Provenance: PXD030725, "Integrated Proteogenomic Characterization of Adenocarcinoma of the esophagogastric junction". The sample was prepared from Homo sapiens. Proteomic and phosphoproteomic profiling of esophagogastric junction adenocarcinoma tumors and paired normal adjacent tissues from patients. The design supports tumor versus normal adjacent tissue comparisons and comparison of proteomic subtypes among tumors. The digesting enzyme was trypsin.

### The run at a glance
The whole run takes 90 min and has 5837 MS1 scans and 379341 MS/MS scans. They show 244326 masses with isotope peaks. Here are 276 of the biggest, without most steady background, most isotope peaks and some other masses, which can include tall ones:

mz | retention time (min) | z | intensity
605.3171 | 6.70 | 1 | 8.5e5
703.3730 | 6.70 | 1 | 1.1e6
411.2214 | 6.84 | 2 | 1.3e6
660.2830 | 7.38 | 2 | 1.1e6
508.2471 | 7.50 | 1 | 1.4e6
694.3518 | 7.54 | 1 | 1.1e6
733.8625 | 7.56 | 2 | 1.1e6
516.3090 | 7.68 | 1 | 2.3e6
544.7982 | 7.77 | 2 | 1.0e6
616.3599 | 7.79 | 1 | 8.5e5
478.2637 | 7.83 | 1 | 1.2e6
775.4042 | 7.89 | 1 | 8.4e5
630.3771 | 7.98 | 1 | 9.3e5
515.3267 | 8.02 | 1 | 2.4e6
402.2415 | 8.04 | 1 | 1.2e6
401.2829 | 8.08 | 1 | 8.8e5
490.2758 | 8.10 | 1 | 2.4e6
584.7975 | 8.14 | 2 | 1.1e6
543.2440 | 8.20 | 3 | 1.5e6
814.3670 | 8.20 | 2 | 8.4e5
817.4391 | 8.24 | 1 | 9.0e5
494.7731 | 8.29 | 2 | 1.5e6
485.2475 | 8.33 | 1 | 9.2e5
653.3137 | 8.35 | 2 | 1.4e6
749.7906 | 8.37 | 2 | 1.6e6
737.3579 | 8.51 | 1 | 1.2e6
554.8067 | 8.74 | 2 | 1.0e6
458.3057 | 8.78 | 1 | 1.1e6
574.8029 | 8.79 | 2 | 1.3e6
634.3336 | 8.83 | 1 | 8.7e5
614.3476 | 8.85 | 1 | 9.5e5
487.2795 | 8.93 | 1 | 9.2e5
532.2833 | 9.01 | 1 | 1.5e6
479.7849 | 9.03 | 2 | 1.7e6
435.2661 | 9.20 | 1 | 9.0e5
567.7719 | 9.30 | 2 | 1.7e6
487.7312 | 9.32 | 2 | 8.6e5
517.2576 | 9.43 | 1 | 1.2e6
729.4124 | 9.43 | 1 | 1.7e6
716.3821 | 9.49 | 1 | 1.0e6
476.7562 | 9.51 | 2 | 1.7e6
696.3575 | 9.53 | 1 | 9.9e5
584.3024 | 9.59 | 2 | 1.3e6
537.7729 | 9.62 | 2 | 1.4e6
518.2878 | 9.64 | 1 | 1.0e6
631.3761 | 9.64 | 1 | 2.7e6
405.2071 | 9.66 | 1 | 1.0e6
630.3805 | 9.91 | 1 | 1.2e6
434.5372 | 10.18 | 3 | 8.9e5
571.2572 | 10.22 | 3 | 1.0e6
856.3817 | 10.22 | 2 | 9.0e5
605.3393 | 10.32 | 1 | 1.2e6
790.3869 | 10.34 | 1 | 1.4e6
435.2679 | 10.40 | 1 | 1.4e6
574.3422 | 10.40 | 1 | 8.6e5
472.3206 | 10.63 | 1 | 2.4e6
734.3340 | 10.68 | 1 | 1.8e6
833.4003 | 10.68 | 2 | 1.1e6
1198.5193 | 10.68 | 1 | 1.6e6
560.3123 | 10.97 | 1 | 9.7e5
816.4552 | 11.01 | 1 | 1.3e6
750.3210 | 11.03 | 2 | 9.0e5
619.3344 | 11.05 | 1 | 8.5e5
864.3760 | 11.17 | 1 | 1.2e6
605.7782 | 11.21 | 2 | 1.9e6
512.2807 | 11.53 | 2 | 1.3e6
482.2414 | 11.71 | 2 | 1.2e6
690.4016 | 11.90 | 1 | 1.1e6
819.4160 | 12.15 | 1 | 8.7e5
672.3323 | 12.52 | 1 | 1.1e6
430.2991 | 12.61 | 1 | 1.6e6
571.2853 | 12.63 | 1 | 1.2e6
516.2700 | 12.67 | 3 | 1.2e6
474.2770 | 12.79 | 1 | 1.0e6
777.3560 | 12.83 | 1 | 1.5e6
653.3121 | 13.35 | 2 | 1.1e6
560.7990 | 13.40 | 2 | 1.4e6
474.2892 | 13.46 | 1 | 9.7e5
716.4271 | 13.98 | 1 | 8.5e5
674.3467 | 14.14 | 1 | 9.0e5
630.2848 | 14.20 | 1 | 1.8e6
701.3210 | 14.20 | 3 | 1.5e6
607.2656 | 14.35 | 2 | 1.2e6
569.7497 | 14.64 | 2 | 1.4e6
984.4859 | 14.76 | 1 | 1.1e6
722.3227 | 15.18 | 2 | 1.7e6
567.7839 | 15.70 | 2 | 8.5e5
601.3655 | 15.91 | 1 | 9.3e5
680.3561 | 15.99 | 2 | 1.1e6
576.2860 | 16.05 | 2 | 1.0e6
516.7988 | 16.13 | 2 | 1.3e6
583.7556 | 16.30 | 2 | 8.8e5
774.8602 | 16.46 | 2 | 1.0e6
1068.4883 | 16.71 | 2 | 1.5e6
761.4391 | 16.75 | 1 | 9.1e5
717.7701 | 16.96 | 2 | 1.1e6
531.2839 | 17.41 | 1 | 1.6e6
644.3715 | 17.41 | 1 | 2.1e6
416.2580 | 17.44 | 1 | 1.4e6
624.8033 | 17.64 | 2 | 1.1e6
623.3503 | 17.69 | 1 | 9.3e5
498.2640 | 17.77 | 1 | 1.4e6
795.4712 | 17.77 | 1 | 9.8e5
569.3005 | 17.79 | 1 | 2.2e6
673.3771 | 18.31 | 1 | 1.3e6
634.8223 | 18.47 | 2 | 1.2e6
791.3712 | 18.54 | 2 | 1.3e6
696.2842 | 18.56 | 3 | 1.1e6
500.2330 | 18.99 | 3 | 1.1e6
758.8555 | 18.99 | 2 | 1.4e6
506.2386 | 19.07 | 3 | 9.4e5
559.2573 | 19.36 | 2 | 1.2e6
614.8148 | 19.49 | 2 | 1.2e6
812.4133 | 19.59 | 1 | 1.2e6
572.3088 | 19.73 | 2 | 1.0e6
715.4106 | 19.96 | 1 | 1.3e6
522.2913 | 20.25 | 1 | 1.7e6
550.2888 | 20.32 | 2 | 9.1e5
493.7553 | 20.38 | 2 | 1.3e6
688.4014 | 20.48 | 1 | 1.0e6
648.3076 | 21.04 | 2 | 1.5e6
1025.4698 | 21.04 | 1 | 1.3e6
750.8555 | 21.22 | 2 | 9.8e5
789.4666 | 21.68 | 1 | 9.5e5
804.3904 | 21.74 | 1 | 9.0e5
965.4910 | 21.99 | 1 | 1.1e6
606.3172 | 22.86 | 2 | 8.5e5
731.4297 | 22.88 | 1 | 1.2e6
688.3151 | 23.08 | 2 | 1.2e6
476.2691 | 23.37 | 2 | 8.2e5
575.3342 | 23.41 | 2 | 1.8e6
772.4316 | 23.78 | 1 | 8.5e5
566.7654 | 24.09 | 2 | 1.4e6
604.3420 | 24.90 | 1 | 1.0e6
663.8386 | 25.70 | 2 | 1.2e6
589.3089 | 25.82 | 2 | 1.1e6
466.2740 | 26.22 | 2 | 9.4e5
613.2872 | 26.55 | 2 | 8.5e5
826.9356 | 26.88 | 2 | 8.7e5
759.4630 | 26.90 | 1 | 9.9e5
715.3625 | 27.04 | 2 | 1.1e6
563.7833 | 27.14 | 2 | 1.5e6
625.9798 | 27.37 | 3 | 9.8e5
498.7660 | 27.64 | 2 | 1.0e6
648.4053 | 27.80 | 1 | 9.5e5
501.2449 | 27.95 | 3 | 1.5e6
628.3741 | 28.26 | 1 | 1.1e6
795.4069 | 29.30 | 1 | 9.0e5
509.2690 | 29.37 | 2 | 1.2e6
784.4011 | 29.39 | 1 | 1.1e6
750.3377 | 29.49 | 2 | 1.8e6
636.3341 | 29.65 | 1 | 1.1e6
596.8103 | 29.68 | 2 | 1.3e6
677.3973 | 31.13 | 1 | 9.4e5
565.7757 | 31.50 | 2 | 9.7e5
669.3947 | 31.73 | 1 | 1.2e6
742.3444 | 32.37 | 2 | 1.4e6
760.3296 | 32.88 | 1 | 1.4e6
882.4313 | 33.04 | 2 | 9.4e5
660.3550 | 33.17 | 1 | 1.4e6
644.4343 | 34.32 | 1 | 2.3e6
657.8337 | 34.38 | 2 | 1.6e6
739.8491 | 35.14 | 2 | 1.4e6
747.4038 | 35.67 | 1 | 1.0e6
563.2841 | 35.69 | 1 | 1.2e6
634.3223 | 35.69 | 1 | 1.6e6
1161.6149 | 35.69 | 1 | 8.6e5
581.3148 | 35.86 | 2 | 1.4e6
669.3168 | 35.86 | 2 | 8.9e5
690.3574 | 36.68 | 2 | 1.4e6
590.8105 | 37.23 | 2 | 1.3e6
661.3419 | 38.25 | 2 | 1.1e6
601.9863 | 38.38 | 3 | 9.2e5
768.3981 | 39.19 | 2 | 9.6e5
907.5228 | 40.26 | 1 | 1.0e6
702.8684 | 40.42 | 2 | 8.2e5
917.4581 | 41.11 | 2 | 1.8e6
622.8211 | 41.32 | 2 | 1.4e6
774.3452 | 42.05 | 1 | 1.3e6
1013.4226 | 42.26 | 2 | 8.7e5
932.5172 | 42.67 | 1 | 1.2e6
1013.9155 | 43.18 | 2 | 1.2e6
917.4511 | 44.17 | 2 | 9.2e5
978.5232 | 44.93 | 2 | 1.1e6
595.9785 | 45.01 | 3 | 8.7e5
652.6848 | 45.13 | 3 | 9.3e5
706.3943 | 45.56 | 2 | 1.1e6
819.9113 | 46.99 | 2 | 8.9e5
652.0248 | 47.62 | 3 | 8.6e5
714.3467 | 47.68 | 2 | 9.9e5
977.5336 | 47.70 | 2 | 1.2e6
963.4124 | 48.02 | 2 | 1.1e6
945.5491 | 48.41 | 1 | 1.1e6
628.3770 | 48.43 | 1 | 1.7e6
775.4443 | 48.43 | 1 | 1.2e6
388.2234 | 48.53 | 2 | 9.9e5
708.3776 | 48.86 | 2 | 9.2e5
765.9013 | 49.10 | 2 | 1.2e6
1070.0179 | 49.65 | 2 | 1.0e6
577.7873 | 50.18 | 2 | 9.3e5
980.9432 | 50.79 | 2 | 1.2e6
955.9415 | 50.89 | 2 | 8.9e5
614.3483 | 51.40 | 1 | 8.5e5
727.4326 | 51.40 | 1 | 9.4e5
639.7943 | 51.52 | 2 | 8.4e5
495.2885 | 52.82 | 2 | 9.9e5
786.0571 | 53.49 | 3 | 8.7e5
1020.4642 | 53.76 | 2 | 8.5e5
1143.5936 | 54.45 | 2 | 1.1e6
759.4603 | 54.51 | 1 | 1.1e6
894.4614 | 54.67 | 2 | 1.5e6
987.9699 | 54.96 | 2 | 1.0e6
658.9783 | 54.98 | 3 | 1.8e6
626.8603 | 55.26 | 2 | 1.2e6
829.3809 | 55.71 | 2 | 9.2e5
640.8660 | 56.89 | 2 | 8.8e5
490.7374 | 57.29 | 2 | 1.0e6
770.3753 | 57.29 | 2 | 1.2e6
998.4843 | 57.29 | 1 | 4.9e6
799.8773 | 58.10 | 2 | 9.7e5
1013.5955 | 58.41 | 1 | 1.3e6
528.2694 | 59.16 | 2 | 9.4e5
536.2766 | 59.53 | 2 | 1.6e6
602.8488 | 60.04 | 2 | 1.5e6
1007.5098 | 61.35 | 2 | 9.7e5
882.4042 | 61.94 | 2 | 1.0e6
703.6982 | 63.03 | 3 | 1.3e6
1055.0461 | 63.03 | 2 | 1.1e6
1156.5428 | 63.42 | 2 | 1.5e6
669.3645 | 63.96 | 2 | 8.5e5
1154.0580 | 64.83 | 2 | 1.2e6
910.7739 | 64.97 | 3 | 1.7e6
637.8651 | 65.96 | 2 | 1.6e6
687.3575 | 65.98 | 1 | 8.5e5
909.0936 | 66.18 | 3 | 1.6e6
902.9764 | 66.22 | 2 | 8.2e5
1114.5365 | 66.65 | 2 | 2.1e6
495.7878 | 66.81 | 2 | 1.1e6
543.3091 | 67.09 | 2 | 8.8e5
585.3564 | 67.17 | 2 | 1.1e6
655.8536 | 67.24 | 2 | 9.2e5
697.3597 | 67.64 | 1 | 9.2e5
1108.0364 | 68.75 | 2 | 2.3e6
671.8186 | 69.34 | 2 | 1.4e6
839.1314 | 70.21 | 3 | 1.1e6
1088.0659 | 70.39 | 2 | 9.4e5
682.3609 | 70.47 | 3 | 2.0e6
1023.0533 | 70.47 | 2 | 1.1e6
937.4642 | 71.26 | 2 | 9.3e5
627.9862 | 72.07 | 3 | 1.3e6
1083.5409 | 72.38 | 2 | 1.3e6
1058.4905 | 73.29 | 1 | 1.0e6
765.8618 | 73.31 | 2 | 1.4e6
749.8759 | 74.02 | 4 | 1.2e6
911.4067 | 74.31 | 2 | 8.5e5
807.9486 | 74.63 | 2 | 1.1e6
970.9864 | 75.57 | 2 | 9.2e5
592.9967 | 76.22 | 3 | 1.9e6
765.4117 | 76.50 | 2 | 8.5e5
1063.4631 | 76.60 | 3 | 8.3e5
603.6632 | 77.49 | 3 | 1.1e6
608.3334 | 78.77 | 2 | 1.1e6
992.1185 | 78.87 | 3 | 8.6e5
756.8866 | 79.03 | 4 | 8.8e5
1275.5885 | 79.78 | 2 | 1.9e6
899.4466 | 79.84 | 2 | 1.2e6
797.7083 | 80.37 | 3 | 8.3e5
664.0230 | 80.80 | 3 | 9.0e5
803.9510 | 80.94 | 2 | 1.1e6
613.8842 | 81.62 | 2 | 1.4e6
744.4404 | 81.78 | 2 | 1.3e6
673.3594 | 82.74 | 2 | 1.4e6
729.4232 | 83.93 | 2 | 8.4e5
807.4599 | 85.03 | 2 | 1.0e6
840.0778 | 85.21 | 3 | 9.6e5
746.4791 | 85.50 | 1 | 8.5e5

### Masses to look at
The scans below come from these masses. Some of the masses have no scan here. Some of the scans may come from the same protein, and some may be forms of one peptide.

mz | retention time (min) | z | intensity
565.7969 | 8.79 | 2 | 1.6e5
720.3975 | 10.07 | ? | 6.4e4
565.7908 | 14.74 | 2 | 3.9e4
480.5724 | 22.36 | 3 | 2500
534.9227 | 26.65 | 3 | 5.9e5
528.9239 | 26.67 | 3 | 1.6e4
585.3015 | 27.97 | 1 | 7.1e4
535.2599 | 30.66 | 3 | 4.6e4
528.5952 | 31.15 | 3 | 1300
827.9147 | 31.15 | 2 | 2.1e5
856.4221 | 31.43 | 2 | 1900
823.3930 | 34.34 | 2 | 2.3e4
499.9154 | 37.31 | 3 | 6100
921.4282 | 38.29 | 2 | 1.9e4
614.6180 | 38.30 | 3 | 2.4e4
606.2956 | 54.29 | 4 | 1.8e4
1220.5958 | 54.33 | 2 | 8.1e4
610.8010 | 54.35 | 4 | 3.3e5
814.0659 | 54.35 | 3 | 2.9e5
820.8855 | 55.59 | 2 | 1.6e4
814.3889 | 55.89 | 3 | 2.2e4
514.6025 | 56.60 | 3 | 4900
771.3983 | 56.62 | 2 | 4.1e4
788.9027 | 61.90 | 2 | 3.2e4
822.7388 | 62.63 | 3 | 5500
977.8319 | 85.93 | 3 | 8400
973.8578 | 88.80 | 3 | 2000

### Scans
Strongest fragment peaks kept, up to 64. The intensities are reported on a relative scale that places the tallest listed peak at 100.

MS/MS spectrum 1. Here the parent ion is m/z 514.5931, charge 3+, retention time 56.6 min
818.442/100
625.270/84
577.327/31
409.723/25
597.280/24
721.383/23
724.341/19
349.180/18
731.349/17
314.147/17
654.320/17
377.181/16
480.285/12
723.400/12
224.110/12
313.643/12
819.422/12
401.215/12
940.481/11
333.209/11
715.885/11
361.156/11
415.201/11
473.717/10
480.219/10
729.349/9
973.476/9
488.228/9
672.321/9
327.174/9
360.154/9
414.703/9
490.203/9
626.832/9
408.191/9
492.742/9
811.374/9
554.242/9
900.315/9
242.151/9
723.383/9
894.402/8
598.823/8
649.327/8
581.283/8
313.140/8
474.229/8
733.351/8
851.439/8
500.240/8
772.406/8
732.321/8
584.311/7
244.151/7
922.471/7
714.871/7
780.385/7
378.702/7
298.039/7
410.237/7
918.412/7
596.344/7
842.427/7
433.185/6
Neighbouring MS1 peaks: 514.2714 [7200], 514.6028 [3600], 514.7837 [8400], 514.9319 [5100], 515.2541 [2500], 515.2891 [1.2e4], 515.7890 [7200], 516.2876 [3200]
Putative peptide: (+26)-FADQHVPGSPFSVK, 0.85; else another sequence or form, 0.15
Matched peaks: 313.140 is b5²⁺; 333.209 is y3; 360.154 is b3; 401.215 is y8-NH3²⁺; 409.723 is y8²⁺; 474.229 is b9-H2O²⁺; 480.219 is DQHV internal; 480.285 is y4; 577.327 is y5; 597.280 is a5; 625.270 is b5; 649.327 is y12²⁺; 721.383 is y7; 724.341 is b6; 818.442 is y8

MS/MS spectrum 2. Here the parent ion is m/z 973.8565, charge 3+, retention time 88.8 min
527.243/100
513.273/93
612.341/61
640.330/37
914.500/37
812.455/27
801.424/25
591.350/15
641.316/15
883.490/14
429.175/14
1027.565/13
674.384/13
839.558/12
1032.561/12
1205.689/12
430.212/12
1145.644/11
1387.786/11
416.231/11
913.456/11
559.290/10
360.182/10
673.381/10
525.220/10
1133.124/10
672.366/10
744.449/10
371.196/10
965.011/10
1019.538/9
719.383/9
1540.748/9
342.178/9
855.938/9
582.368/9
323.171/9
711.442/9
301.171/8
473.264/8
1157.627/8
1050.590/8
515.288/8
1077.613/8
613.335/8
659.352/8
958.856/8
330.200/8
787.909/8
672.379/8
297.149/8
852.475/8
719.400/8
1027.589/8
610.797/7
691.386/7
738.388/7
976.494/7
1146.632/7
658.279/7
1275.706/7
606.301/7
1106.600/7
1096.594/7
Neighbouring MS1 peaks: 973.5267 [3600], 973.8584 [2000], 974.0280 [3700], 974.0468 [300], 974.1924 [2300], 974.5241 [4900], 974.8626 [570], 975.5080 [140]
Putative peptide: (+26)-VGSAADIPINISETDLSLLTATVVPPSGR, 0.40; else another sequence or form, 0.60
Matched peaks: 323.171 is b4-H2O; 416.231 is y4; 513.273 is y5; 527.243 is b6; 612.341 is y6; 640.330 is b7; 719.383 is b8-H2O; 812.455 is y8; 883.490 is y9; 913.456 is y18-NH3²⁺; 1146.632 is b12-H2O

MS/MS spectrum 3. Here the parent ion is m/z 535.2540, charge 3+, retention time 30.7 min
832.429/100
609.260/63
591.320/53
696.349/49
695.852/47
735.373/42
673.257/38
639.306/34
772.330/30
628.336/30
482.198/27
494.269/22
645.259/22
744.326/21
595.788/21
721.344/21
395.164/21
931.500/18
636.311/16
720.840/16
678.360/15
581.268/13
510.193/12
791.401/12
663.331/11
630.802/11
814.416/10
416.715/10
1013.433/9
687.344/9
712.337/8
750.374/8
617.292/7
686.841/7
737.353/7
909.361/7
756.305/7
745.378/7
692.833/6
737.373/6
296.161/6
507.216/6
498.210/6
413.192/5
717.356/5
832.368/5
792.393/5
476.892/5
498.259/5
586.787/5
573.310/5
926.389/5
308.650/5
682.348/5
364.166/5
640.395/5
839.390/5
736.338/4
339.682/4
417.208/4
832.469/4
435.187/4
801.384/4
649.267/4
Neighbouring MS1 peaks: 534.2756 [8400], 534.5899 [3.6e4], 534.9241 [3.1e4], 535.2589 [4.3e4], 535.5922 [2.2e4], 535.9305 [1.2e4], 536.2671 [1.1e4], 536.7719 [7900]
Putative peptide: YN(deam)EQHVPGSPFTAR, 0.98
Matched peaks: 296.161 is y5²⁺; 339.682 is y6²⁺; 395.164 is EQH internal; 416.715 is y8²⁺; 417.208 is PFTA internal; 435.187 is b7²⁺; 494.269 is y4; 498.210 is b9-H2O²⁺; 507.216 is b9²⁺; 510.193 is N(deam)EQH internal; 573.310 is y5-H2O; 591.320 is y5; 645.259 is a5; 663.331 is y12²⁺; 673.257 is b5; 678.360 is y6; 712.337 is y13-NH3²⁺; 717.356 is y7-H2O; 720.840 is y13²⁺; 721.344 is y13²⁺+i; 735.373 is y7; 744.326 is a6; 772.330 is b6; 814.416 is y8-H2O; 832.429 is y8; 909.361 is b8-NH3; 926.389 is b8; 931.500 is y9; 1013.433 is b9

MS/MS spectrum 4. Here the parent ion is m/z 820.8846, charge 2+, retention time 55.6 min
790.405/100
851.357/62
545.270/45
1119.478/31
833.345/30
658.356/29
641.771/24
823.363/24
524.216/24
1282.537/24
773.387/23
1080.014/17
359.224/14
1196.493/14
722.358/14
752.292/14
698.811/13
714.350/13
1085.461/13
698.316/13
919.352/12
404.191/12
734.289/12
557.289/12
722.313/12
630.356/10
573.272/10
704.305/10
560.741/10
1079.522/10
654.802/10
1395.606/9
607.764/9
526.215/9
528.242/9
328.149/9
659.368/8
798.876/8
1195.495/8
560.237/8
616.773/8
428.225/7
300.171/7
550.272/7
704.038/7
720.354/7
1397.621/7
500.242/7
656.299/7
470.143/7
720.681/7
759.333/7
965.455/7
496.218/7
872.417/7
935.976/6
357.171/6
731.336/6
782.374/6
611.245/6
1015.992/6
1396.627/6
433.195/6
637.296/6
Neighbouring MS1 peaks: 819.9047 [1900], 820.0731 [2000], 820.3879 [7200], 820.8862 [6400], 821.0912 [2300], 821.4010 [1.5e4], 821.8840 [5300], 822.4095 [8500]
Putative peptide: VTYC(cam)PTEPGNYIIN, 0.90
Matched peaks: 328.149 is PTE internal; 359.224 is y3; 496.218 is a4; 524.216 is b4; 545.270 is PGNYI internal; 658.356 is PGNYII internal; 704.305 is b6-H2O; 722.313 is b6; 773.387 is y7-NH3; 790.405 is y7; 823.363 is a7; 833.345 is b7-H2O; 851.357 is b7; 1119.478 is b10; 1282.537 is b11; 1395.606 is b12

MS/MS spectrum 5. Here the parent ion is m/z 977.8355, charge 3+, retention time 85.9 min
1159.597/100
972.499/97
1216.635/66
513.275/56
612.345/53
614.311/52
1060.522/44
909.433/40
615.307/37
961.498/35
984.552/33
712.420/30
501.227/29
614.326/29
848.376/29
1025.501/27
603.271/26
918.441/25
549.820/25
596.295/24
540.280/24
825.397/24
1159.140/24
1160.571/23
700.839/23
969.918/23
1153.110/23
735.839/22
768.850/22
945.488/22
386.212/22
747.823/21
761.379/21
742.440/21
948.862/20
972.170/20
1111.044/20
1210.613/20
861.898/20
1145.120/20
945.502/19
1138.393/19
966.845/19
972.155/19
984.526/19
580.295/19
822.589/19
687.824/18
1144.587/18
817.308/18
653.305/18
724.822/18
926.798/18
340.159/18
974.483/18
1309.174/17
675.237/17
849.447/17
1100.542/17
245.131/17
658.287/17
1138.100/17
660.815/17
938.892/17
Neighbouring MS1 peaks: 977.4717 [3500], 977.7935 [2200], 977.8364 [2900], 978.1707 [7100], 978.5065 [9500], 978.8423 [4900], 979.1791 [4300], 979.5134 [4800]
Putative peptide: VGSAADIPINISETDLSLLTATVVPPSGR, carrying a calcium ion in place of two protons (+37.947 Da) at an undetermined site, 0.40; else another sequence or form, 0.60
Matched peaks: 501.227 is b6; 513.275 is y5; 596.295 is b7-H2O; 612.345 is y6; 614.311 is b7; 972.155 is precursor-NH3³⁺; 984.552 is y10; 1159.597 is y22²⁺; 1309.174 is y25²⁺

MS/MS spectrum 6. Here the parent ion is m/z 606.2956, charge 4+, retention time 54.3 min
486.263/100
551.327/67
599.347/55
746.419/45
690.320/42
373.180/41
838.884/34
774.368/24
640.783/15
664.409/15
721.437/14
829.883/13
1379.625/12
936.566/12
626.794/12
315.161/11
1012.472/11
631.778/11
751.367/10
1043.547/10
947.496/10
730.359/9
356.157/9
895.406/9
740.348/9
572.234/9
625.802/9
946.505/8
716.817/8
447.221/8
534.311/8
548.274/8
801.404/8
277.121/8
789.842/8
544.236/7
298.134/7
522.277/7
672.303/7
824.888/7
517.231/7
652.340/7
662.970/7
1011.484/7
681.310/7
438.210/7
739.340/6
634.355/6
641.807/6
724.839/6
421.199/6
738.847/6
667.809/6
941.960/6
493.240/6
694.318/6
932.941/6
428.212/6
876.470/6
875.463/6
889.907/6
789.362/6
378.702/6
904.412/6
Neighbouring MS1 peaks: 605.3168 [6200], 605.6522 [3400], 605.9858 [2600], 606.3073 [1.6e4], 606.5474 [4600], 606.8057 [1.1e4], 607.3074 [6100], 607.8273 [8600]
Putative peptide: VSGQGLHEGHTFEPAEFIIDT(-h2o)R, 0.20; else VSGQGLHEGHTFEPAEFIID(-h2o)TR, 0.15; else another sequence or form, 0.65
These differ only in where the modification sits.
Matched peaks (first sequence): 356.157 is y3-NH3; 373.180 is y3; 486.263 is y4; 522.277 is y9²⁺; 599.347 is y5; 625.802 is b12²⁺; 681.310 is b13-H2O²⁺; 690.320 is b13²⁺; 738.847 is b14²⁺; 746.419 is y6; 774.368 is b15²⁺; 829.883 is b16-H2O²⁺; 838.884 is b16²⁺; 875.463 is y7; 876.470 is y7+i; 946.505 is y8; 1043.547 is y9; 1379.625 is b13

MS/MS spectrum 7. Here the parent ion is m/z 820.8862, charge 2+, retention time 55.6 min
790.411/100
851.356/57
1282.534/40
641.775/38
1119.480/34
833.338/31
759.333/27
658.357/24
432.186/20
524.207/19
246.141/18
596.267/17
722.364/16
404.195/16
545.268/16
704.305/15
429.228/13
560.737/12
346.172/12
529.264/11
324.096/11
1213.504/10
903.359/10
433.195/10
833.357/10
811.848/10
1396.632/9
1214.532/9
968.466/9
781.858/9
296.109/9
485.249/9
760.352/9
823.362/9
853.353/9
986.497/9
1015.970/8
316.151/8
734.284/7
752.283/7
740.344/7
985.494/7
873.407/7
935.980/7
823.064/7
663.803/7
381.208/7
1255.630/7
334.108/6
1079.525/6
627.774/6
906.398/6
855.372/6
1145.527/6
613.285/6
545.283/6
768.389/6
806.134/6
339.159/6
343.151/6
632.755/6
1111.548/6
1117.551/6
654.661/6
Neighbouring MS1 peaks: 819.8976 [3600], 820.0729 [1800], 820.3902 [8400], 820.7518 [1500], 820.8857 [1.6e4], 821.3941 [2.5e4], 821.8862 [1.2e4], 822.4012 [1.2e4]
Same precursor as scan 4 and at about the same time. The peaks in common include that scan's b4, b7, b10, b11 and y7.
Putative peptide: VTYC(cam)PTEPGNYIIN, 0.80; else another sequence or form, 0.20
Matched peaks: 246.141 is y2; 346.172 is b3-H2O; 432.186 is PGNY internal; 524.207 is b4; 545.268 is PGNYI internal; 596.267 is PTEPGN internal; 658.357 is PGNYII internal; 704.305 is b6-H2O; 790.411 is y7; 823.362 is a7; 833.357 is b7-H2O; 851.356 is b7; 1117.551 is y10; 1119.480 is b10; 1282.534 is b11

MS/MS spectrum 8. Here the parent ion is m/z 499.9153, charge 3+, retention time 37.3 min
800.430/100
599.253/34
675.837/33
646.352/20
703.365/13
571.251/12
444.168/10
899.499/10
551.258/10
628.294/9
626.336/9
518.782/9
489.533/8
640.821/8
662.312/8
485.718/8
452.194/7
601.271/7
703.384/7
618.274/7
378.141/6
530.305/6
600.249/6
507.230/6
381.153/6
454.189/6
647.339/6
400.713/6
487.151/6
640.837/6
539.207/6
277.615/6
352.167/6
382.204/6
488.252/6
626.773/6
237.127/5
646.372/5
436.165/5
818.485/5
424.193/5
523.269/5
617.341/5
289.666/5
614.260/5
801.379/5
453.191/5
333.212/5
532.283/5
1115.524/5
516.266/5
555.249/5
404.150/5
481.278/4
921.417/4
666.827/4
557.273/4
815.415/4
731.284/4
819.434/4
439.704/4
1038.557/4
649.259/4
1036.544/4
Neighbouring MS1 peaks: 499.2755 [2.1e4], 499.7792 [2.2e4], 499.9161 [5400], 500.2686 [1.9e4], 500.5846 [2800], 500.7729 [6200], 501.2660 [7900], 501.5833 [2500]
Putative peptide: FADQHVPGS(-h2o)PFSVK, 0.75; else FADQHVPGSPFS(-h2o)VK, 0.10; else another sequence or form, 0.15
These differ only in where the modification sits.
Matched peaks (first sequence): 333.212 is y3; 381.153 is DQH internal; 400.713 is y8²⁺; 518.782 is y10²⁺; 599.253 is b5; 618.274 is b12-NH3²⁺; 646.352 is y6; 666.827 is y13-H2O²⁺; 675.837 is y13²⁺; 703.384 is y7; 800.430 is y8; 899.499 is y9; 921.417 is b9; 1036.544 is y10

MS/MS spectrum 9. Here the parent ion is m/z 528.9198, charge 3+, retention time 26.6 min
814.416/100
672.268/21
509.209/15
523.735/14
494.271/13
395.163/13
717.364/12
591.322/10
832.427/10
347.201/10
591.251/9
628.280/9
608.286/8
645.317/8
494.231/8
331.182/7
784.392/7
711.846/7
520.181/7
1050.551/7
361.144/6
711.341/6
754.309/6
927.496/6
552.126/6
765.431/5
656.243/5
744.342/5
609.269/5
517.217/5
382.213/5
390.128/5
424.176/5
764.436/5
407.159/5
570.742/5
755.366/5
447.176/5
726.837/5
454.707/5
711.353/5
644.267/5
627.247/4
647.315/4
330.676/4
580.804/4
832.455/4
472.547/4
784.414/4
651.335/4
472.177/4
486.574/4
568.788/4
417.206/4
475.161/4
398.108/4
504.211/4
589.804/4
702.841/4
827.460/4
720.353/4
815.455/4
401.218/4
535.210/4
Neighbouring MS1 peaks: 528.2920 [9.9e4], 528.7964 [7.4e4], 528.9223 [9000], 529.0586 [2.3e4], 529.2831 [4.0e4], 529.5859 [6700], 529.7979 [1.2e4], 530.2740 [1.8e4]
Relative to scan 3, this peptide measures about 19.00 Da lighter. Recurring here: that scan's y4 and y5. Shifted by that mass, divided by the ion's charge: scan 3's y13²⁺ to 711.353.
Putative peptide: YNEQHVPGS(-h2o)PFTAR, 0.90
Matched peaks: 330.676 is y6²⁺; 347.201 is y3; 390.128 is b3-NH3; 395.163 is EQH internal; 407.159 is b3; 494.231 is EQHV internal; 494.271 is y4; 509.209 is NEQH internal; 535.210 is b4; 580.804 is y11-H2O²⁺; 589.804 is y11²⁺; 591.322 is y5; 645.317 is y12-H2O²⁺; 672.268 is b5; 702.841 is y13-NH3²⁺; 711.353 is y13²⁺; 717.364 is y7; 754.309 is b6-NH3; 814.416 is y8; 1050.551 is y10

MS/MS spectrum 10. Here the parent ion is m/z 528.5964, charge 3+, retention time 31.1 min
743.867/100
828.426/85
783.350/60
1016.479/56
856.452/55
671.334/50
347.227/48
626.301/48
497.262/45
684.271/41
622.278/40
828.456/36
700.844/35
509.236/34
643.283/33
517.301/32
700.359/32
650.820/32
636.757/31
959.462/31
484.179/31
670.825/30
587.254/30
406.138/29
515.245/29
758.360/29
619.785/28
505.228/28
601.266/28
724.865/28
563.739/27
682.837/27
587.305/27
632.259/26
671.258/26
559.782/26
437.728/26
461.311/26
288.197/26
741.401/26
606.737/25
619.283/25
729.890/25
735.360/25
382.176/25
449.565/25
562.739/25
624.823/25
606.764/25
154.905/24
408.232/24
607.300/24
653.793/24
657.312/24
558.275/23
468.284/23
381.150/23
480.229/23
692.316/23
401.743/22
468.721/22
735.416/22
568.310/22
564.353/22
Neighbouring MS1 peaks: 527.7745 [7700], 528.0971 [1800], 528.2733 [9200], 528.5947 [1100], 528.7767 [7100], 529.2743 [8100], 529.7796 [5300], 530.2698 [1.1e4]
Putative peptide: PSVANVGSHC(cam)DLSLK, 0.99
Matched peaks: 347.227 is y3; 480.229 is y8²⁺; 505.228 is b10²⁺; 558.275 is y10²⁺; 562.739 is b11²⁺; 568.310 is b6; 619.283 is b12²⁺; 619.785 is b12²⁺+i; 650.820 is y12²⁺; 653.793 is b13-H2O²⁺; 700.359 is y13²⁺; 735.360 is y6; 743.867 is y14²⁺; 959.462 is y8; 1016.479 is y9

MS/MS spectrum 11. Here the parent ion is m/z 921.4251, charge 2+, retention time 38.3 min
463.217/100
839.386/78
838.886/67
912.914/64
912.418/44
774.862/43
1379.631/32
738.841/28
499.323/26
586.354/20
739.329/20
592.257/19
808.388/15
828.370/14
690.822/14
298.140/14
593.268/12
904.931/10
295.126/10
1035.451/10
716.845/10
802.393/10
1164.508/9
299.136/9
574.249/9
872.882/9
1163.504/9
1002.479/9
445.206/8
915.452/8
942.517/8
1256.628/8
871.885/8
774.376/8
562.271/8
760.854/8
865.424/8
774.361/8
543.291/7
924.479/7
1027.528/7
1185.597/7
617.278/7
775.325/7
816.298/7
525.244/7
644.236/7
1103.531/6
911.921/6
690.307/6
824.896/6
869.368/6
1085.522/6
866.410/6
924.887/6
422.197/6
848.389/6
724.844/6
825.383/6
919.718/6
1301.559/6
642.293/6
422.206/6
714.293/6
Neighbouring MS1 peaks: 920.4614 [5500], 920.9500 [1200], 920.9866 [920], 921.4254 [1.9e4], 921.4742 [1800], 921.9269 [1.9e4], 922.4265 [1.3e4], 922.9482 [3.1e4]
Putative peptide: VSGQGLHEGHTFEPAEF, 0.99
Matched peaks: 295.126 is y2; 298.140 is EPA internal; 445.206 is y4-H2O; 463.217 is y4; 574.249 is y5-H2O; 592.257 is y5; 617.278 is b12-NH3²⁺; 690.307 is b13²⁺; 738.841 is b14²⁺; 739.329 is y6; 774.361 is b15²⁺; 808.388 is b8; 828.370 is y15²⁺; 838.886 is b16²⁺; 839.386 is b16²⁺+i; 848.389 is b9-NH3; 865.424 is b9; 871.885 is y16²⁺; 912.418 is precursor-H2O²⁺; 912.914 is precursor-NH3²⁺; 1002.479 is b10; 1085.522 is b11-H2O; 1103.531 is b11; 1163.504 is y10; 1164.508 is y10+i; 1379.631 is b13

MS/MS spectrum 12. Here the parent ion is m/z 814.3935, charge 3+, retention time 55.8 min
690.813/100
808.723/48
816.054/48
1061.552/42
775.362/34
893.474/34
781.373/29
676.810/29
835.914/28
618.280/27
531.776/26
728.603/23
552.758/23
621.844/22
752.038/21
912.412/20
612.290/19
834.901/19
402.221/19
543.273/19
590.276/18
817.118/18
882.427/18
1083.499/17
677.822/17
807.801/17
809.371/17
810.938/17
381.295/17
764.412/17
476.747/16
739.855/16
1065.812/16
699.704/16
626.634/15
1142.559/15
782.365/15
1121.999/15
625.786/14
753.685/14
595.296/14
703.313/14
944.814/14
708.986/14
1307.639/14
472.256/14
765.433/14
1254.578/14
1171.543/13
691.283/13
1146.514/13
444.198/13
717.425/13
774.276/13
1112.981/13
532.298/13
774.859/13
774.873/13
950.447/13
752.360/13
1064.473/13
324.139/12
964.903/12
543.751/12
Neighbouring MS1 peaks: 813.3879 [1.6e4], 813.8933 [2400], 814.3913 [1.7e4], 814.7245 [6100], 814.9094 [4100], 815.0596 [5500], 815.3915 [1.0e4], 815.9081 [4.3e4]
Putative peptide: VSGQ(deam)GLHEGHTFEPAEFIIDTR, 0.45; else another sequence or form, 0.55
Matched peaks: 543.273 is b6; 543.751 is b11-H2O²⁺; 552.758 is b11²⁺; 690.813 is b13²⁺; 752.360 is y20³⁺; 764.412 is y6; 774.859 is b15²⁺; 781.373 is a8; 808.723 is precursor-NH3³⁺; 809.371 is b8; 893.474 is y7; 1061.552 is y9; 1083.499 is b20²⁺; 1171.543 is y21²⁺

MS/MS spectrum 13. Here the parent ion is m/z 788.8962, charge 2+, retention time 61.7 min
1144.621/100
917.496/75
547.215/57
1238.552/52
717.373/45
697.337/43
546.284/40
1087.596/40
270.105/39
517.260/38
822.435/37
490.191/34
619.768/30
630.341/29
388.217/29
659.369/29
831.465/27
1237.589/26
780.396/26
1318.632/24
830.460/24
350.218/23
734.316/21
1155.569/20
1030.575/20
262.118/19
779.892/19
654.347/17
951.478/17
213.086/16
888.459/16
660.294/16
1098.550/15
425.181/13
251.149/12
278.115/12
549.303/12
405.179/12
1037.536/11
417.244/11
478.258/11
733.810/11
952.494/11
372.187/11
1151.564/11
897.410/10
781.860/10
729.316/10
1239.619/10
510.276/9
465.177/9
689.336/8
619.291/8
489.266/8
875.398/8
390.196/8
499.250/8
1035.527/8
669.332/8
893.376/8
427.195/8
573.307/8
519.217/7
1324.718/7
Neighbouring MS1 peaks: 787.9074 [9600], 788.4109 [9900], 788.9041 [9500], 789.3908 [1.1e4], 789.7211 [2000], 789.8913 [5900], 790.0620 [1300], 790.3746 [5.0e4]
Putative peptide: (+26)-DAGYGGLSLSIEGPSK, 0.90
Matched peaks: 213.086 is b2; 270.105 is b3; 278.115 is GYG internal; 388.217 is y4; 490.191 is b5; 499.250 is y5-H2O; 517.260 is y5; 519.217 is a6; 547.215 is b6; 630.341 is y6; 654.347 is y13²⁺; 660.294 is b7; 717.373 is y7; 729.316 is b8-H2O; 779.892 is precursor-H2O²⁺; 780.396 is precursor-NH3²⁺; 830.460 is y8; 917.496 is y9; 1030.575 is y10; 1087.596 is y11; 1144.621 is y12

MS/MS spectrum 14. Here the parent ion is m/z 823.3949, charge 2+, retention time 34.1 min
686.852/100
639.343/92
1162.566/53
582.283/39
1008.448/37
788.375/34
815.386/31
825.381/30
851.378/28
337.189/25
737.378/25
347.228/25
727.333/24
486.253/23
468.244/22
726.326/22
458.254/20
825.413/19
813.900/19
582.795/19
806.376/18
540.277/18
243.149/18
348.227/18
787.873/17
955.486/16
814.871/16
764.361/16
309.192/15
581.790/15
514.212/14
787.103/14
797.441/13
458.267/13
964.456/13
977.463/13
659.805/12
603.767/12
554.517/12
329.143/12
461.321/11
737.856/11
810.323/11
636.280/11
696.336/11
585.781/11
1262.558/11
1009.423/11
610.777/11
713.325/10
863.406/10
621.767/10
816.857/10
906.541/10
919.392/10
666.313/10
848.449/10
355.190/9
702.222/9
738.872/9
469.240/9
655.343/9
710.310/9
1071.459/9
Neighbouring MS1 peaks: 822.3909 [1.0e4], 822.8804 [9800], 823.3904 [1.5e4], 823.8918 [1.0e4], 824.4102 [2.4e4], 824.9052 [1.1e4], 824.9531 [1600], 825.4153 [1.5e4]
Putative peptide: APSVANVGSHC(triox)DLSLK, 0.85; else another sequence or form, 0.15
Matched peaks: 337.189 is b4-H2O; 347.228 is y3; 540.277 is b6; 610.777 is y11²⁺; 639.343 is b7; 726.326 is y6; 787.873 is y15²⁺; 814.871 is precursor-NH3²⁺; 863.406 is y7; 1071.459 is b11

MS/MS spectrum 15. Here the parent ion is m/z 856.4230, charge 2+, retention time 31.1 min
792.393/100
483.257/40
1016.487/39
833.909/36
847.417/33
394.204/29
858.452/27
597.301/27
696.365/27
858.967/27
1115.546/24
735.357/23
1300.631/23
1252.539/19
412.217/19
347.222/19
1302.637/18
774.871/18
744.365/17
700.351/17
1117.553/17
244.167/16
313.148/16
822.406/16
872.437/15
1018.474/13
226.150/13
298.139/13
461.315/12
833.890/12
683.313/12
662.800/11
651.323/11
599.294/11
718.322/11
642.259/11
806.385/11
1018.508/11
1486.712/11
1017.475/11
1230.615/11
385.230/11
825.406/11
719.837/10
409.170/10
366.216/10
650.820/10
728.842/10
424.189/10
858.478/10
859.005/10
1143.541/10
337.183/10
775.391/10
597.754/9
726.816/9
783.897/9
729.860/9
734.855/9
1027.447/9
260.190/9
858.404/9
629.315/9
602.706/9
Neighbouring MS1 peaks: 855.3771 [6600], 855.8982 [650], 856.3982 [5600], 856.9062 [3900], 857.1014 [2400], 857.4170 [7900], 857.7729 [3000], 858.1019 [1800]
Against scan 10, the neutral mass is about 128.06 Da heavier. The peaks in common include scan 10's y3, y6, y9, y12²⁺ and y13²⁺. Moved by the same mass, divided by the ion's charge: that scan's b6 to 696.365 (b7 here), b12²⁺ to 683.313 (b13²⁺ here).
Putative peptide: (cam)-APSVANVGSHC(cam)DLSLK, 0.90
Matched peaks: 313.148 is b3; 347.222 is y3; 394.204 is b4-H2O; 412.217 is b4; 483.257 is b5; 597.301 is b6; 650.820 is y12²⁺; 651.323 is y12²⁺+i; 683.313 is b13²⁺; 696.365 is b7; 700.351 is y13²⁺; 718.322 is b14-NH3²⁺; 734.855 is y14-H2O²⁺; 735.357 is y6; 774.871 is b15-NH3²⁺; 783.897 is y15-NH3²⁺; 792.393 is y15²⁺; 822.406 is b9-H2O; 847.417 is precursor-H2O²⁺; 872.437 is y7; 1016.487 is y9; 1115.546 is y10; 1252.539 is b12; 1300.631 is y12; 1486.712 is y14

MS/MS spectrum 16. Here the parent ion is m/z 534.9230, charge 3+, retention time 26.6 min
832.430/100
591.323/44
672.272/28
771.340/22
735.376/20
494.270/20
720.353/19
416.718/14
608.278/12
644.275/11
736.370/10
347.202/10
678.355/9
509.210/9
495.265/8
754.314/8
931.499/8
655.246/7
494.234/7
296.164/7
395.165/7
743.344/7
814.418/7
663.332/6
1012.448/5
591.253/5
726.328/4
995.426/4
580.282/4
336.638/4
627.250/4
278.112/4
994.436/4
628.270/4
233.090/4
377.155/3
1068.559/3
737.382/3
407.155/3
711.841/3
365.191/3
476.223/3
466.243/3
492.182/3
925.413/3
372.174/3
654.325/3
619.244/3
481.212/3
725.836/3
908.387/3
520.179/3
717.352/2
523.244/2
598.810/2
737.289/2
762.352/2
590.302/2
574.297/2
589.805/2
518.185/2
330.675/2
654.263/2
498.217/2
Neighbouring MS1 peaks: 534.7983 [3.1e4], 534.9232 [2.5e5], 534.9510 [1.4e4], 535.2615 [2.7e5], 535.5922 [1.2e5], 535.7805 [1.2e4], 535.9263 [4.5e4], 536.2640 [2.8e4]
Relative to scan 3, the neutral mass is about 0.99 Da lighter. Shared peaks include scan 3's y5, y5²⁺, y6, y7, y8, y8²⁺, y9 and y12²⁺. Shifted by that mass, divided by the ion's charge: that scan's b5 to 672.272, b6 to 771.340, b8 to 925.413, b9 to 1012.448, y13²⁺ to 720.353.
Putative peptide: YNEQHVPGSPFTAR, 0.99
Matched peaks: 278.112 is b2; 296.164 is y5²⁺; 330.675 is y6-H2O²⁺; 336.638 is b5²⁺; 347.202 is y3; 365.191 is QHV internal; 377.155 is EQH-H2O internal; 395.165 is EQH internal; 407.155 is b3; 416.718 is y8²⁺; 494.234 is EQHV internal; 494.270 is y4; 498.217 is b9-NH3²⁺; 509.210 is NEQH internal; 518.185 is b4-NH3; 574.297 is y5-NH3; 589.805 is y11-H2O²⁺; 590.302 is y11-NH3²⁺; 591.323 is y5; 598.810 is y11²⁺; 644.275 is a5; 654.263 is b5-H2O; 654.325 is y12-H2O²⁺; 655.246 is b5-NH3; 663.332 is y12²⁺; 672.272 is b5; 678.355 is y6; 711.841 is y13-NH3²⁺; 720.353 is y13²⁺; 735.376 is y7; 743.344 is a6; 754.314 is b6-NH3; 771.340 is b6; 814.418 is y8-H2O; 832.430 is y8; 908.387 is b8-NH3; 925.413 is b8; 931.499 is y9; 994.436 is b9-H2O; 995.426 is b9-NH3; 1012.448 is b9; 1068.559 is y10

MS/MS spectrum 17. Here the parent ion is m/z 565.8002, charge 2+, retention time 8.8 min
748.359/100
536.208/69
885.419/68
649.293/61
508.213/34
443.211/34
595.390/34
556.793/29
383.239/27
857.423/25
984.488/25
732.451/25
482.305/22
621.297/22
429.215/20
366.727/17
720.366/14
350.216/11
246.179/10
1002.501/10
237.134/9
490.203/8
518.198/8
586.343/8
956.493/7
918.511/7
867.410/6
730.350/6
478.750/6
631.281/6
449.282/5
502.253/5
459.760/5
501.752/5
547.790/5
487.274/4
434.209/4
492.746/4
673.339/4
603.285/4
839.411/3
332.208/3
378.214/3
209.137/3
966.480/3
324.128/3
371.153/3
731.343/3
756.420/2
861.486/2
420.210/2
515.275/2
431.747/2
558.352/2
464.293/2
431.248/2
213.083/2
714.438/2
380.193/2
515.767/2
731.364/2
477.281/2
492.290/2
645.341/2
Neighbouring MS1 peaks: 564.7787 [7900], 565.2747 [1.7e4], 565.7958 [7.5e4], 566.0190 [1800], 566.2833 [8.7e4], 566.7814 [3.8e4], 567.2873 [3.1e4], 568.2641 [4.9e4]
Putative peptide: (pyro)-ETGEHLVHVK, 0.75; else another sequence or form, 0.25
Matched peaks: 209.137 is VH-CO internal; 213.083 is b2; 237.134 is VH internal; 246.179 is y2; 324.128 is GEH internal; 350.216 is HLV internal; 366.727 is y6²⁺; 380.193 is EHL internal; 383.239 is y3; 431.248 is y7²⁺; 434.209 is b8-H2O²⁺; 443.211 is b8²⁺; 449.282 is LVHV internal; 459.760 is y8²⁺; 464.293 is y4-H2O; 482.305 is y4; 487.274 is HLVH internal; 492.746 is b9²⁺; 508.213 is a5; 518.198 is b5-H2O; 536.208 is b5; 556.793 is precursor-H2O²⁺; 595.390 is y5; 621.297 is a6; 631.281 is b6-H2O; 649.293 is b6; 720.366 is a7; 730.350 is b7-H2O; 732.451 is y6; 748.359 is b7; 857.423 is a8; 861.486 is y7; 867.410 is b8-H2O; 885.419 is b8; 918.511 is y8; 956.493 is a9; 966.480 is b9-H2O; 984.488 is b9

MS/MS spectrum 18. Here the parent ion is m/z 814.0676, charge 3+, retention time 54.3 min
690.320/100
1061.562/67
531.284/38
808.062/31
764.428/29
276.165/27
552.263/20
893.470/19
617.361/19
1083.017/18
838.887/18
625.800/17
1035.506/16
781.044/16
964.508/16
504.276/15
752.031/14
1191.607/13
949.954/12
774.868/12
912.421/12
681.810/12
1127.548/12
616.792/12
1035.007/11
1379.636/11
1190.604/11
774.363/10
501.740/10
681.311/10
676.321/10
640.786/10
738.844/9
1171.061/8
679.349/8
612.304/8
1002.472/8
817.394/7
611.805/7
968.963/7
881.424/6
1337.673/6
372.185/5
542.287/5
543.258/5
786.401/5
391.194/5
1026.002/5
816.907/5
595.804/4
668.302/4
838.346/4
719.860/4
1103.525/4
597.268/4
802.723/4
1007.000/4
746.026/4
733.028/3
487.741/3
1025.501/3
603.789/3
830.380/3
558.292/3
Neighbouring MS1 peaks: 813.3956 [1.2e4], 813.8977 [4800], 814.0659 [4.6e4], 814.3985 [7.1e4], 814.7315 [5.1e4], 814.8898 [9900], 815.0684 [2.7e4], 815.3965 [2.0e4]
Against scan 11, this peptide measures about 598.35 Da heavier. Shared peaks include scan 11's b10, b11, b13, b13²⁺, b14²⁺, b15²⁺ and b16²⁺. Shifted by that mass, divided by the ion's charge: that scan's y2 to 893.470 (y7 here), y4 to 1061.562 (y9 here), y5 to 1190.604 (y10 here), y6 to 1337.673 (y11 here), y15²⁺ to 1127.548 (y20²⁺ here).
Putative peptide: VSGQGLHEGHTFEPAEFIIDTR, 0.99
Matched peaks: 276.165 is y2; 372.185 is b4; 391.194 is y3; 501.740 is b10²⁺; 504.276 is y4; 531.284 is y9²⁺; 542.287 is b6; 543.258 is b11-H2O²⁺; 552.263 is b11²⁺; 558.292 is PAEFI internal; 595.804 is y10²⁺; 616.792 is b12-H2O²⁺; 617.361 is y5; 625.800 is b12²⁺; 679.349 is b7; 681.311 is b13-H2O²⁺; 681.810 is b13-NH3²⁺; 690.320 is b13²⁺; 719.860 is y12²⁺; 733.028 is y19³⁺; 738.844 is b14²⁺; 752.031 is y20³⁺; 764.428 is y6; 774.363 is b15²⁺; 774.868 is b15²⁺+i; 781.044 is y21³⁺; 808.062 is precursor-H2O³⁺; 816.907 is y14²⁺; 830.380 is b16-NH3²⁺; 838.887 is b16²⁺; 881.424 is y15²⁺; 893.470 is y7; 912.421 is b17²⁺; 949.954 is y16²⁺; 964.508 is y8; 968.963 is b18²⁺; 1002.472 is b10; 1025.501 is b19²⁺; 1026.002 is y18-H2O²⁺; 1035.007 is y18²⁺; 1035.506 is y18²⁺+i; 1061.562 is y9; 1083.017 is b20²⁺; 1103.525 is b11; 1127.548 is y20²⁺; 1171.061 is y21²⁺; 1190.604 is y10; 1191.607 is y10+i; 1337.673 is y11; 1379.636 is b13

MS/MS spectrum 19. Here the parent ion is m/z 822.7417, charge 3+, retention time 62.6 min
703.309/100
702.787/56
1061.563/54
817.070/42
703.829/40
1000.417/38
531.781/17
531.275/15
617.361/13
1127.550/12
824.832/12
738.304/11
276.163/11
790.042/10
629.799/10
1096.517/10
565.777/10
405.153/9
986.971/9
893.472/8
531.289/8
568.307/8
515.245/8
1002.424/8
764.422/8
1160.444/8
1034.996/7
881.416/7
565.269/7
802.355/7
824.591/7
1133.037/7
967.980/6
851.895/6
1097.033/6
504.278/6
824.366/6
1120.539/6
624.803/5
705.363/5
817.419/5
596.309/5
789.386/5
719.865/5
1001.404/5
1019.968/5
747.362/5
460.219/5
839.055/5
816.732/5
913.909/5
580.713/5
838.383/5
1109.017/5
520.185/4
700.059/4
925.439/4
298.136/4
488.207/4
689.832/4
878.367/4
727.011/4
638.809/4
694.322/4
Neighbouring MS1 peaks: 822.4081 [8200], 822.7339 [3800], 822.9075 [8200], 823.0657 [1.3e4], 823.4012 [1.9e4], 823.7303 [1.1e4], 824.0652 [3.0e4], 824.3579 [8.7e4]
Relative to scan 18, this peptide measures about 26.02 Da heavier. The peaks in common include that scan's y6, y7, y9, y9²⁺, y12²⁺, y15²⁺, y18²⁺ and y20²⁺. Shifted by that mass, divided by the ion's charge: scan 18's b6 to 568.307, b7 to 705.363, b11²⁺ to 565.269, b12²⁺ to 638.809, b16²⁺ to 851.895.
Putative peptide: (+26)-VSGQGLHEGHTFEPAEFIIDTR, 0.70; else another sequence or form, 0.30
Matched peaks: 276.163 is y2; 504.278 is y4; 531.289 is y9²⁺; 565.269 is b11²⁺; 568.307 is b6; 617.361 is y5; 629.799 is b12-H2O²⁺; 638.809 is b12²⁺; 694.322 is b13-H2O²⁺; 705.363 is b7; 719.865 is y12²⁺; 764.422 is y6; 816.732 is precursor-H2O³⁺; 817.070 is precursor-NH3³⁺; 851.895 is b16²⁺; 881.416 is y15²⁺; 893.472 is y7; 925.439 is b17²⁺; 1034.996 is y18²⁺; 1061.563 is y9; 1127.550 is y20²⁺

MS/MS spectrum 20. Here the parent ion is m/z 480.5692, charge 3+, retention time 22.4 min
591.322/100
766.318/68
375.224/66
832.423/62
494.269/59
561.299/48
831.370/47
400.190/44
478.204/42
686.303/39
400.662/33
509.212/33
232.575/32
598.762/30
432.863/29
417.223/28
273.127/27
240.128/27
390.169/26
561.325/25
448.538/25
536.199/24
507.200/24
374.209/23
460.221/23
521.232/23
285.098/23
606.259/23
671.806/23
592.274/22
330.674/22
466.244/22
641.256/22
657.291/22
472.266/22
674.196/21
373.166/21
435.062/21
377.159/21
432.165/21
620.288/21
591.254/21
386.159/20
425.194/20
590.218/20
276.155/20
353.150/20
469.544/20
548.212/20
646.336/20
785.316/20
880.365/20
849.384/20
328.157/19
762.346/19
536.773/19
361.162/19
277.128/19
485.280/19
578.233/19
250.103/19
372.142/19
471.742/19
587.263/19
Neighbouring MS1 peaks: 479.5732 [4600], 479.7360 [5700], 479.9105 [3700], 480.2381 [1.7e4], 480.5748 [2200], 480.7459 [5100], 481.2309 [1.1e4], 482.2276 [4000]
Against scan 16, the neutral mass is about 163.06 Da lighter. Recurring here: that scan's y4, y5 and y8. Shifted by that mass: that scan's b5 to 509.212 (b4 here), b8 to 762.346 (b7 here), b9 to 849.384 (b8 here).
Putative peptide: NEQHVPGSPFTAR, 0.55; else another sequence or form, 0.45
Matched peaks: 330.674 is y6-H2O²⁺; 372.142 is b3; 373.166 is b7-NH3²⁺; 425.194 is b8²⁺; 466.244 is y9²⁺; 494.269 is y4; 509.212 is b4; 591.254 is b5-NH3; 591.322 is y5; 762.346 is b7; 831.370 is b8-H2O; 832.423 is y8; 849.384 is b8

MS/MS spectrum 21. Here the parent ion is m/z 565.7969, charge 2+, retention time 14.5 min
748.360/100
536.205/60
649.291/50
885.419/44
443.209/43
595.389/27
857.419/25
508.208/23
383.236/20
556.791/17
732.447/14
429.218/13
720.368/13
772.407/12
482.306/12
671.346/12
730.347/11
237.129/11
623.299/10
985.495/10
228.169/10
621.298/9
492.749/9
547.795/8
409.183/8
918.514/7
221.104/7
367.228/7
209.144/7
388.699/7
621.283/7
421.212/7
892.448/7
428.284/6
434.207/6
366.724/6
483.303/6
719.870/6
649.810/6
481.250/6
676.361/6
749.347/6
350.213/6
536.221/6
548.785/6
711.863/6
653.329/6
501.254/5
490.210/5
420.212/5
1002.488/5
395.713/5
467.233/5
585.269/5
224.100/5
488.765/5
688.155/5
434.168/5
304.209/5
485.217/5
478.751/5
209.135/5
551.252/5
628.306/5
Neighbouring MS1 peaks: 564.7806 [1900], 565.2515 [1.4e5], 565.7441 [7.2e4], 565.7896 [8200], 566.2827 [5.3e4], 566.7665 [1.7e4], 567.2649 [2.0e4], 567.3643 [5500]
Putative peptide: (pyro)-ETGEHLVHVK, 0.75; else another sequence or form, 0.25
Matched peaks: 228.169 is y2-H2O; 366.724 is y6²⁺; 383.236 is y3; 434.207 is b8-H2O²⁺; 443.209 is b8²⁺; 482.306 is y4; 492.749 is b9²⁺; 536.205 is b5; 556.791 is precursor-H2O²⁺; 595.389 is y5; 621.298 is a6; 649.291 is b6; 720.368 is a7; 730.347 is b7-H2O; 732.447 is y6; 748.360 is b7; 857.419 is a8; 885.419 is b8; 918.514 is y8

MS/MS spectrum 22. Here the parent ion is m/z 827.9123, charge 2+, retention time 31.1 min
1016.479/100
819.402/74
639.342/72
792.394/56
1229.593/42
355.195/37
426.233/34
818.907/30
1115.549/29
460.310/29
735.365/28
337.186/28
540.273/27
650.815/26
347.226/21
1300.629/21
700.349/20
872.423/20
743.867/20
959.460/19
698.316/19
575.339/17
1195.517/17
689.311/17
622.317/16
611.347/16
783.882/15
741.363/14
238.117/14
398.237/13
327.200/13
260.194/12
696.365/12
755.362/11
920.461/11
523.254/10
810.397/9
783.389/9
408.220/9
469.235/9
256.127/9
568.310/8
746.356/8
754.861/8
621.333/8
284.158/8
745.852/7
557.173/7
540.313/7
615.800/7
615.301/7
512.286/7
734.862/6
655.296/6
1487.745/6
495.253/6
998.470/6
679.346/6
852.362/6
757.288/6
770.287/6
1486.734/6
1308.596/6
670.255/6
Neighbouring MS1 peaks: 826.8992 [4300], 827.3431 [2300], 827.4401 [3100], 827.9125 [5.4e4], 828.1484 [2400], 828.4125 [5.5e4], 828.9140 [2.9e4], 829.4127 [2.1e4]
Against scan 15, this peptide measures about 57.02 Da lighter. Shared peaks include scan 15's y7, y9, y10, y12, y12²⁺, y13²⁺, y14 and y15²⁺. Moved by the same mass: that scan's b3 to 256.127, b4 to 355.195, b5 to 426.233, b6 to 540.273, b7 to 639.342.
Putative peptide: APSVANVGSHC(cam)DLSLK, 0.99
Matched peaks: 238.117 is b3-H2O; 256.127 is b3; 260.194 is y2; 284.158 is PSV internal; 327.200 is a4; 337.186 is b4-H2O; 347.226 is y3; 355.195 is b4; 398.237 is a5; 408.220 is b5-H2O; 426.233 is b5; 460.310 is y4; 469.235 is PSVAN internal; 523.254 is b6-NH3; 540.273 is b6; 568.310 is PSVANV internal; 575.339 is y5; 611.347 is a7; 615.301 is y11²⁺; 615.800 is y11²⁺+i; 621.333 is b7-H2O; 622.317 is b7-NH3; 639.342 is b7; 650.815 is y12²⁺; 679.346 is b8-NH3; 689.311 is b14-H2O²⁺; 696.365 is b8; 698.316 is b14²⁺; 700.349 is y13²⁺; 734.862 is y14-H2O²⁺; 735.365 is y6; 743.867 is y14²⁺; 745.852 is b15-H2O²⁺; 746.356 is b15-NH3²⁺; 754.861 is b15²⁺; 755.362 is b15²⁺+i; 783.389 is b9; 783.882 is y15-NH3²⁺; 792.394 is y15²⁺; 818.907 is precursor-H2O²⁺; 819.402 is precursor-NH3²⁺; 872.423 is y7; 920.461 is b10; 959.460 is y8; 998.470 is y9-H2O; 1016.479 is y9; 1115.549 is y10; 1195.517 is b12; 1229.593 is y11; 1300.629 is y12; 1308.596 is b13; 1486.734 is y14; 1487.745 is y14+i

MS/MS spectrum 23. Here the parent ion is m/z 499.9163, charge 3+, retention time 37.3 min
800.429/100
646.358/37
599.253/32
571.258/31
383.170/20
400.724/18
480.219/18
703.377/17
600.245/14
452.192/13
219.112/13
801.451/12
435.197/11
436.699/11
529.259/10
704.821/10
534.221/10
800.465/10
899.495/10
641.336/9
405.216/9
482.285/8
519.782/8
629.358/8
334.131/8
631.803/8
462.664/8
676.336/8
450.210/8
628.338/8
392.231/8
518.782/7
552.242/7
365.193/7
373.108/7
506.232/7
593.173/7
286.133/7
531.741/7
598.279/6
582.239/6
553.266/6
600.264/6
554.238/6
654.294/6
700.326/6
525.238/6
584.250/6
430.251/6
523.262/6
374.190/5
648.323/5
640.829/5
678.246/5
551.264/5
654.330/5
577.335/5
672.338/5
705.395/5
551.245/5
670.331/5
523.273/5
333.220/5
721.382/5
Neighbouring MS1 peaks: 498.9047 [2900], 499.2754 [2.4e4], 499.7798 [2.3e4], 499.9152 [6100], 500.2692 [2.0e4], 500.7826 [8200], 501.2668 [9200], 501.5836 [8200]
Putative peptide: FADQHVPGS(-h2o)PFSVK, 0.85; else another sequence or form, 0.15
Matched peaks: 219.112 is b2; 365.193 is QHV internal; 400.724 is y8²⁺; 452.192 is ADQH internal; 480.219 is DQHV internal; 518.782 is y10²⁺; 571.258 is a5; 577.335 is y5; 582.239 is b5-NH3; 599.253 is b5; 628.338 is y6-H2O; 631.803 is y12-NH3²⁺; 646.358 is y6; 676.336 is b13²⁺; 703.377 is y7; 800.429 is y8; 899.495 is y9

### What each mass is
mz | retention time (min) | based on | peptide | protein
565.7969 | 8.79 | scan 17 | (pyro)-ETGEHLVHVK (uncertain) | FLNA, if the peptide is right
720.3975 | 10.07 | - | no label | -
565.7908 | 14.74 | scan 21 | (pyro)-ETGEHLVHVK (uncertain) | FLNA, if the peptide is right
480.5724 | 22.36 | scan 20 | NEQHVPGSPFTAR (uncertain) | FLNA, if the peptide is right
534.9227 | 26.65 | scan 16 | YNEQHVPGSPFTAR | FLNA
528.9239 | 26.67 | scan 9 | YNEQHVPGS(-h2o)PFTAR | FLNA
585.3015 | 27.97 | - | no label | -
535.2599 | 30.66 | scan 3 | YN(deam)EQHVPGSPFTAR | FLNA
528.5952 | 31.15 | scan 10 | PSVANVGSHC(cam)DLSLK | FLNA
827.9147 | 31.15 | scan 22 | APSVANVGSHC(cam)DLSLK | FLNA
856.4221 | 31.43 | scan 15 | (cam)-APSVANVGSHC(cam)DLSLK | FLNA
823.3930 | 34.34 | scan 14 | APSVANVGSHC(triox)DLSLK | FLNA
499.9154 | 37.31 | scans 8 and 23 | FADQHVPGS(-h2o)PFSVK | FLNA
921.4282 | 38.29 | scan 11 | VSGQGLHEGHTFEPAEF | FLNA
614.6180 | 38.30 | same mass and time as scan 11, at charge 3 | VSGQGLHEGHTFEPAEF | FLNA
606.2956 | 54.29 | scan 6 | VSGQGLHEGHTFEPAEFIIDT(-h2o)R (only a guess) | FLNA, if the peptide is right
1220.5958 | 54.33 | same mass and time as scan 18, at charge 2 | VSGQGLHEGHTFEPAEFIIDTR | FLNA
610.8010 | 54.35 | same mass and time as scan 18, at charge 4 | VSGQGLHEGHTFEPAEFIIDTR | FLNA
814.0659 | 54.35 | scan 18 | VSGQGLHEGHTFEPAEFIIDTR | FLNA
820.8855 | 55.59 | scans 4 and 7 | VTYC(cam)PTEPGNYIIN | FLNA
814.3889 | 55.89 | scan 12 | VSGQ(deam)GLHEGHTFEPAEFIIDTR (only a guess) | FLNA, if the peptide is right
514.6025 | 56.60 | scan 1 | (+26)-FADQHVPGSPFSVK | FLNA
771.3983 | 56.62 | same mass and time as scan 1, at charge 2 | (+26)-FADQHVPGSPFSVK | FLNA
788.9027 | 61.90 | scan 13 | (+26)-DAGYGGLSLSIEGPSK | FLNA
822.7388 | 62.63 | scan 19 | (+26)-VSGQGLHEGHTFEPAEFIIDTR (uncertain) | FLNA, if the peptide is right
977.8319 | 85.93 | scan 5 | VGSAADIPINISETDLSLLTATVVPPSGR with a calcium ion in place of two protons (+37.947 Da); the site is not settled (only a guess) | FLNA, if the peptide is right
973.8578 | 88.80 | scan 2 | (+26)-VGSAADIPINISETDLSLLTATVVPPSGR (only a guess) | FLNA, if the peptide is right

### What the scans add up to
- Scans 1, 3, 4, 8, 9, 10, 11, 13, 14, 15, 16, 18, 22 and 23: 8 peptides of Filamin-A (FLNA, P21333). These scans cover residues 1938-1951, 2052-2089, 2104-2117, 2120-2133 and 2150-2165 of its 2647 residues. Scans 2, 5, 6, 7, 12, 17, 19, 20 and 21 may belong here too.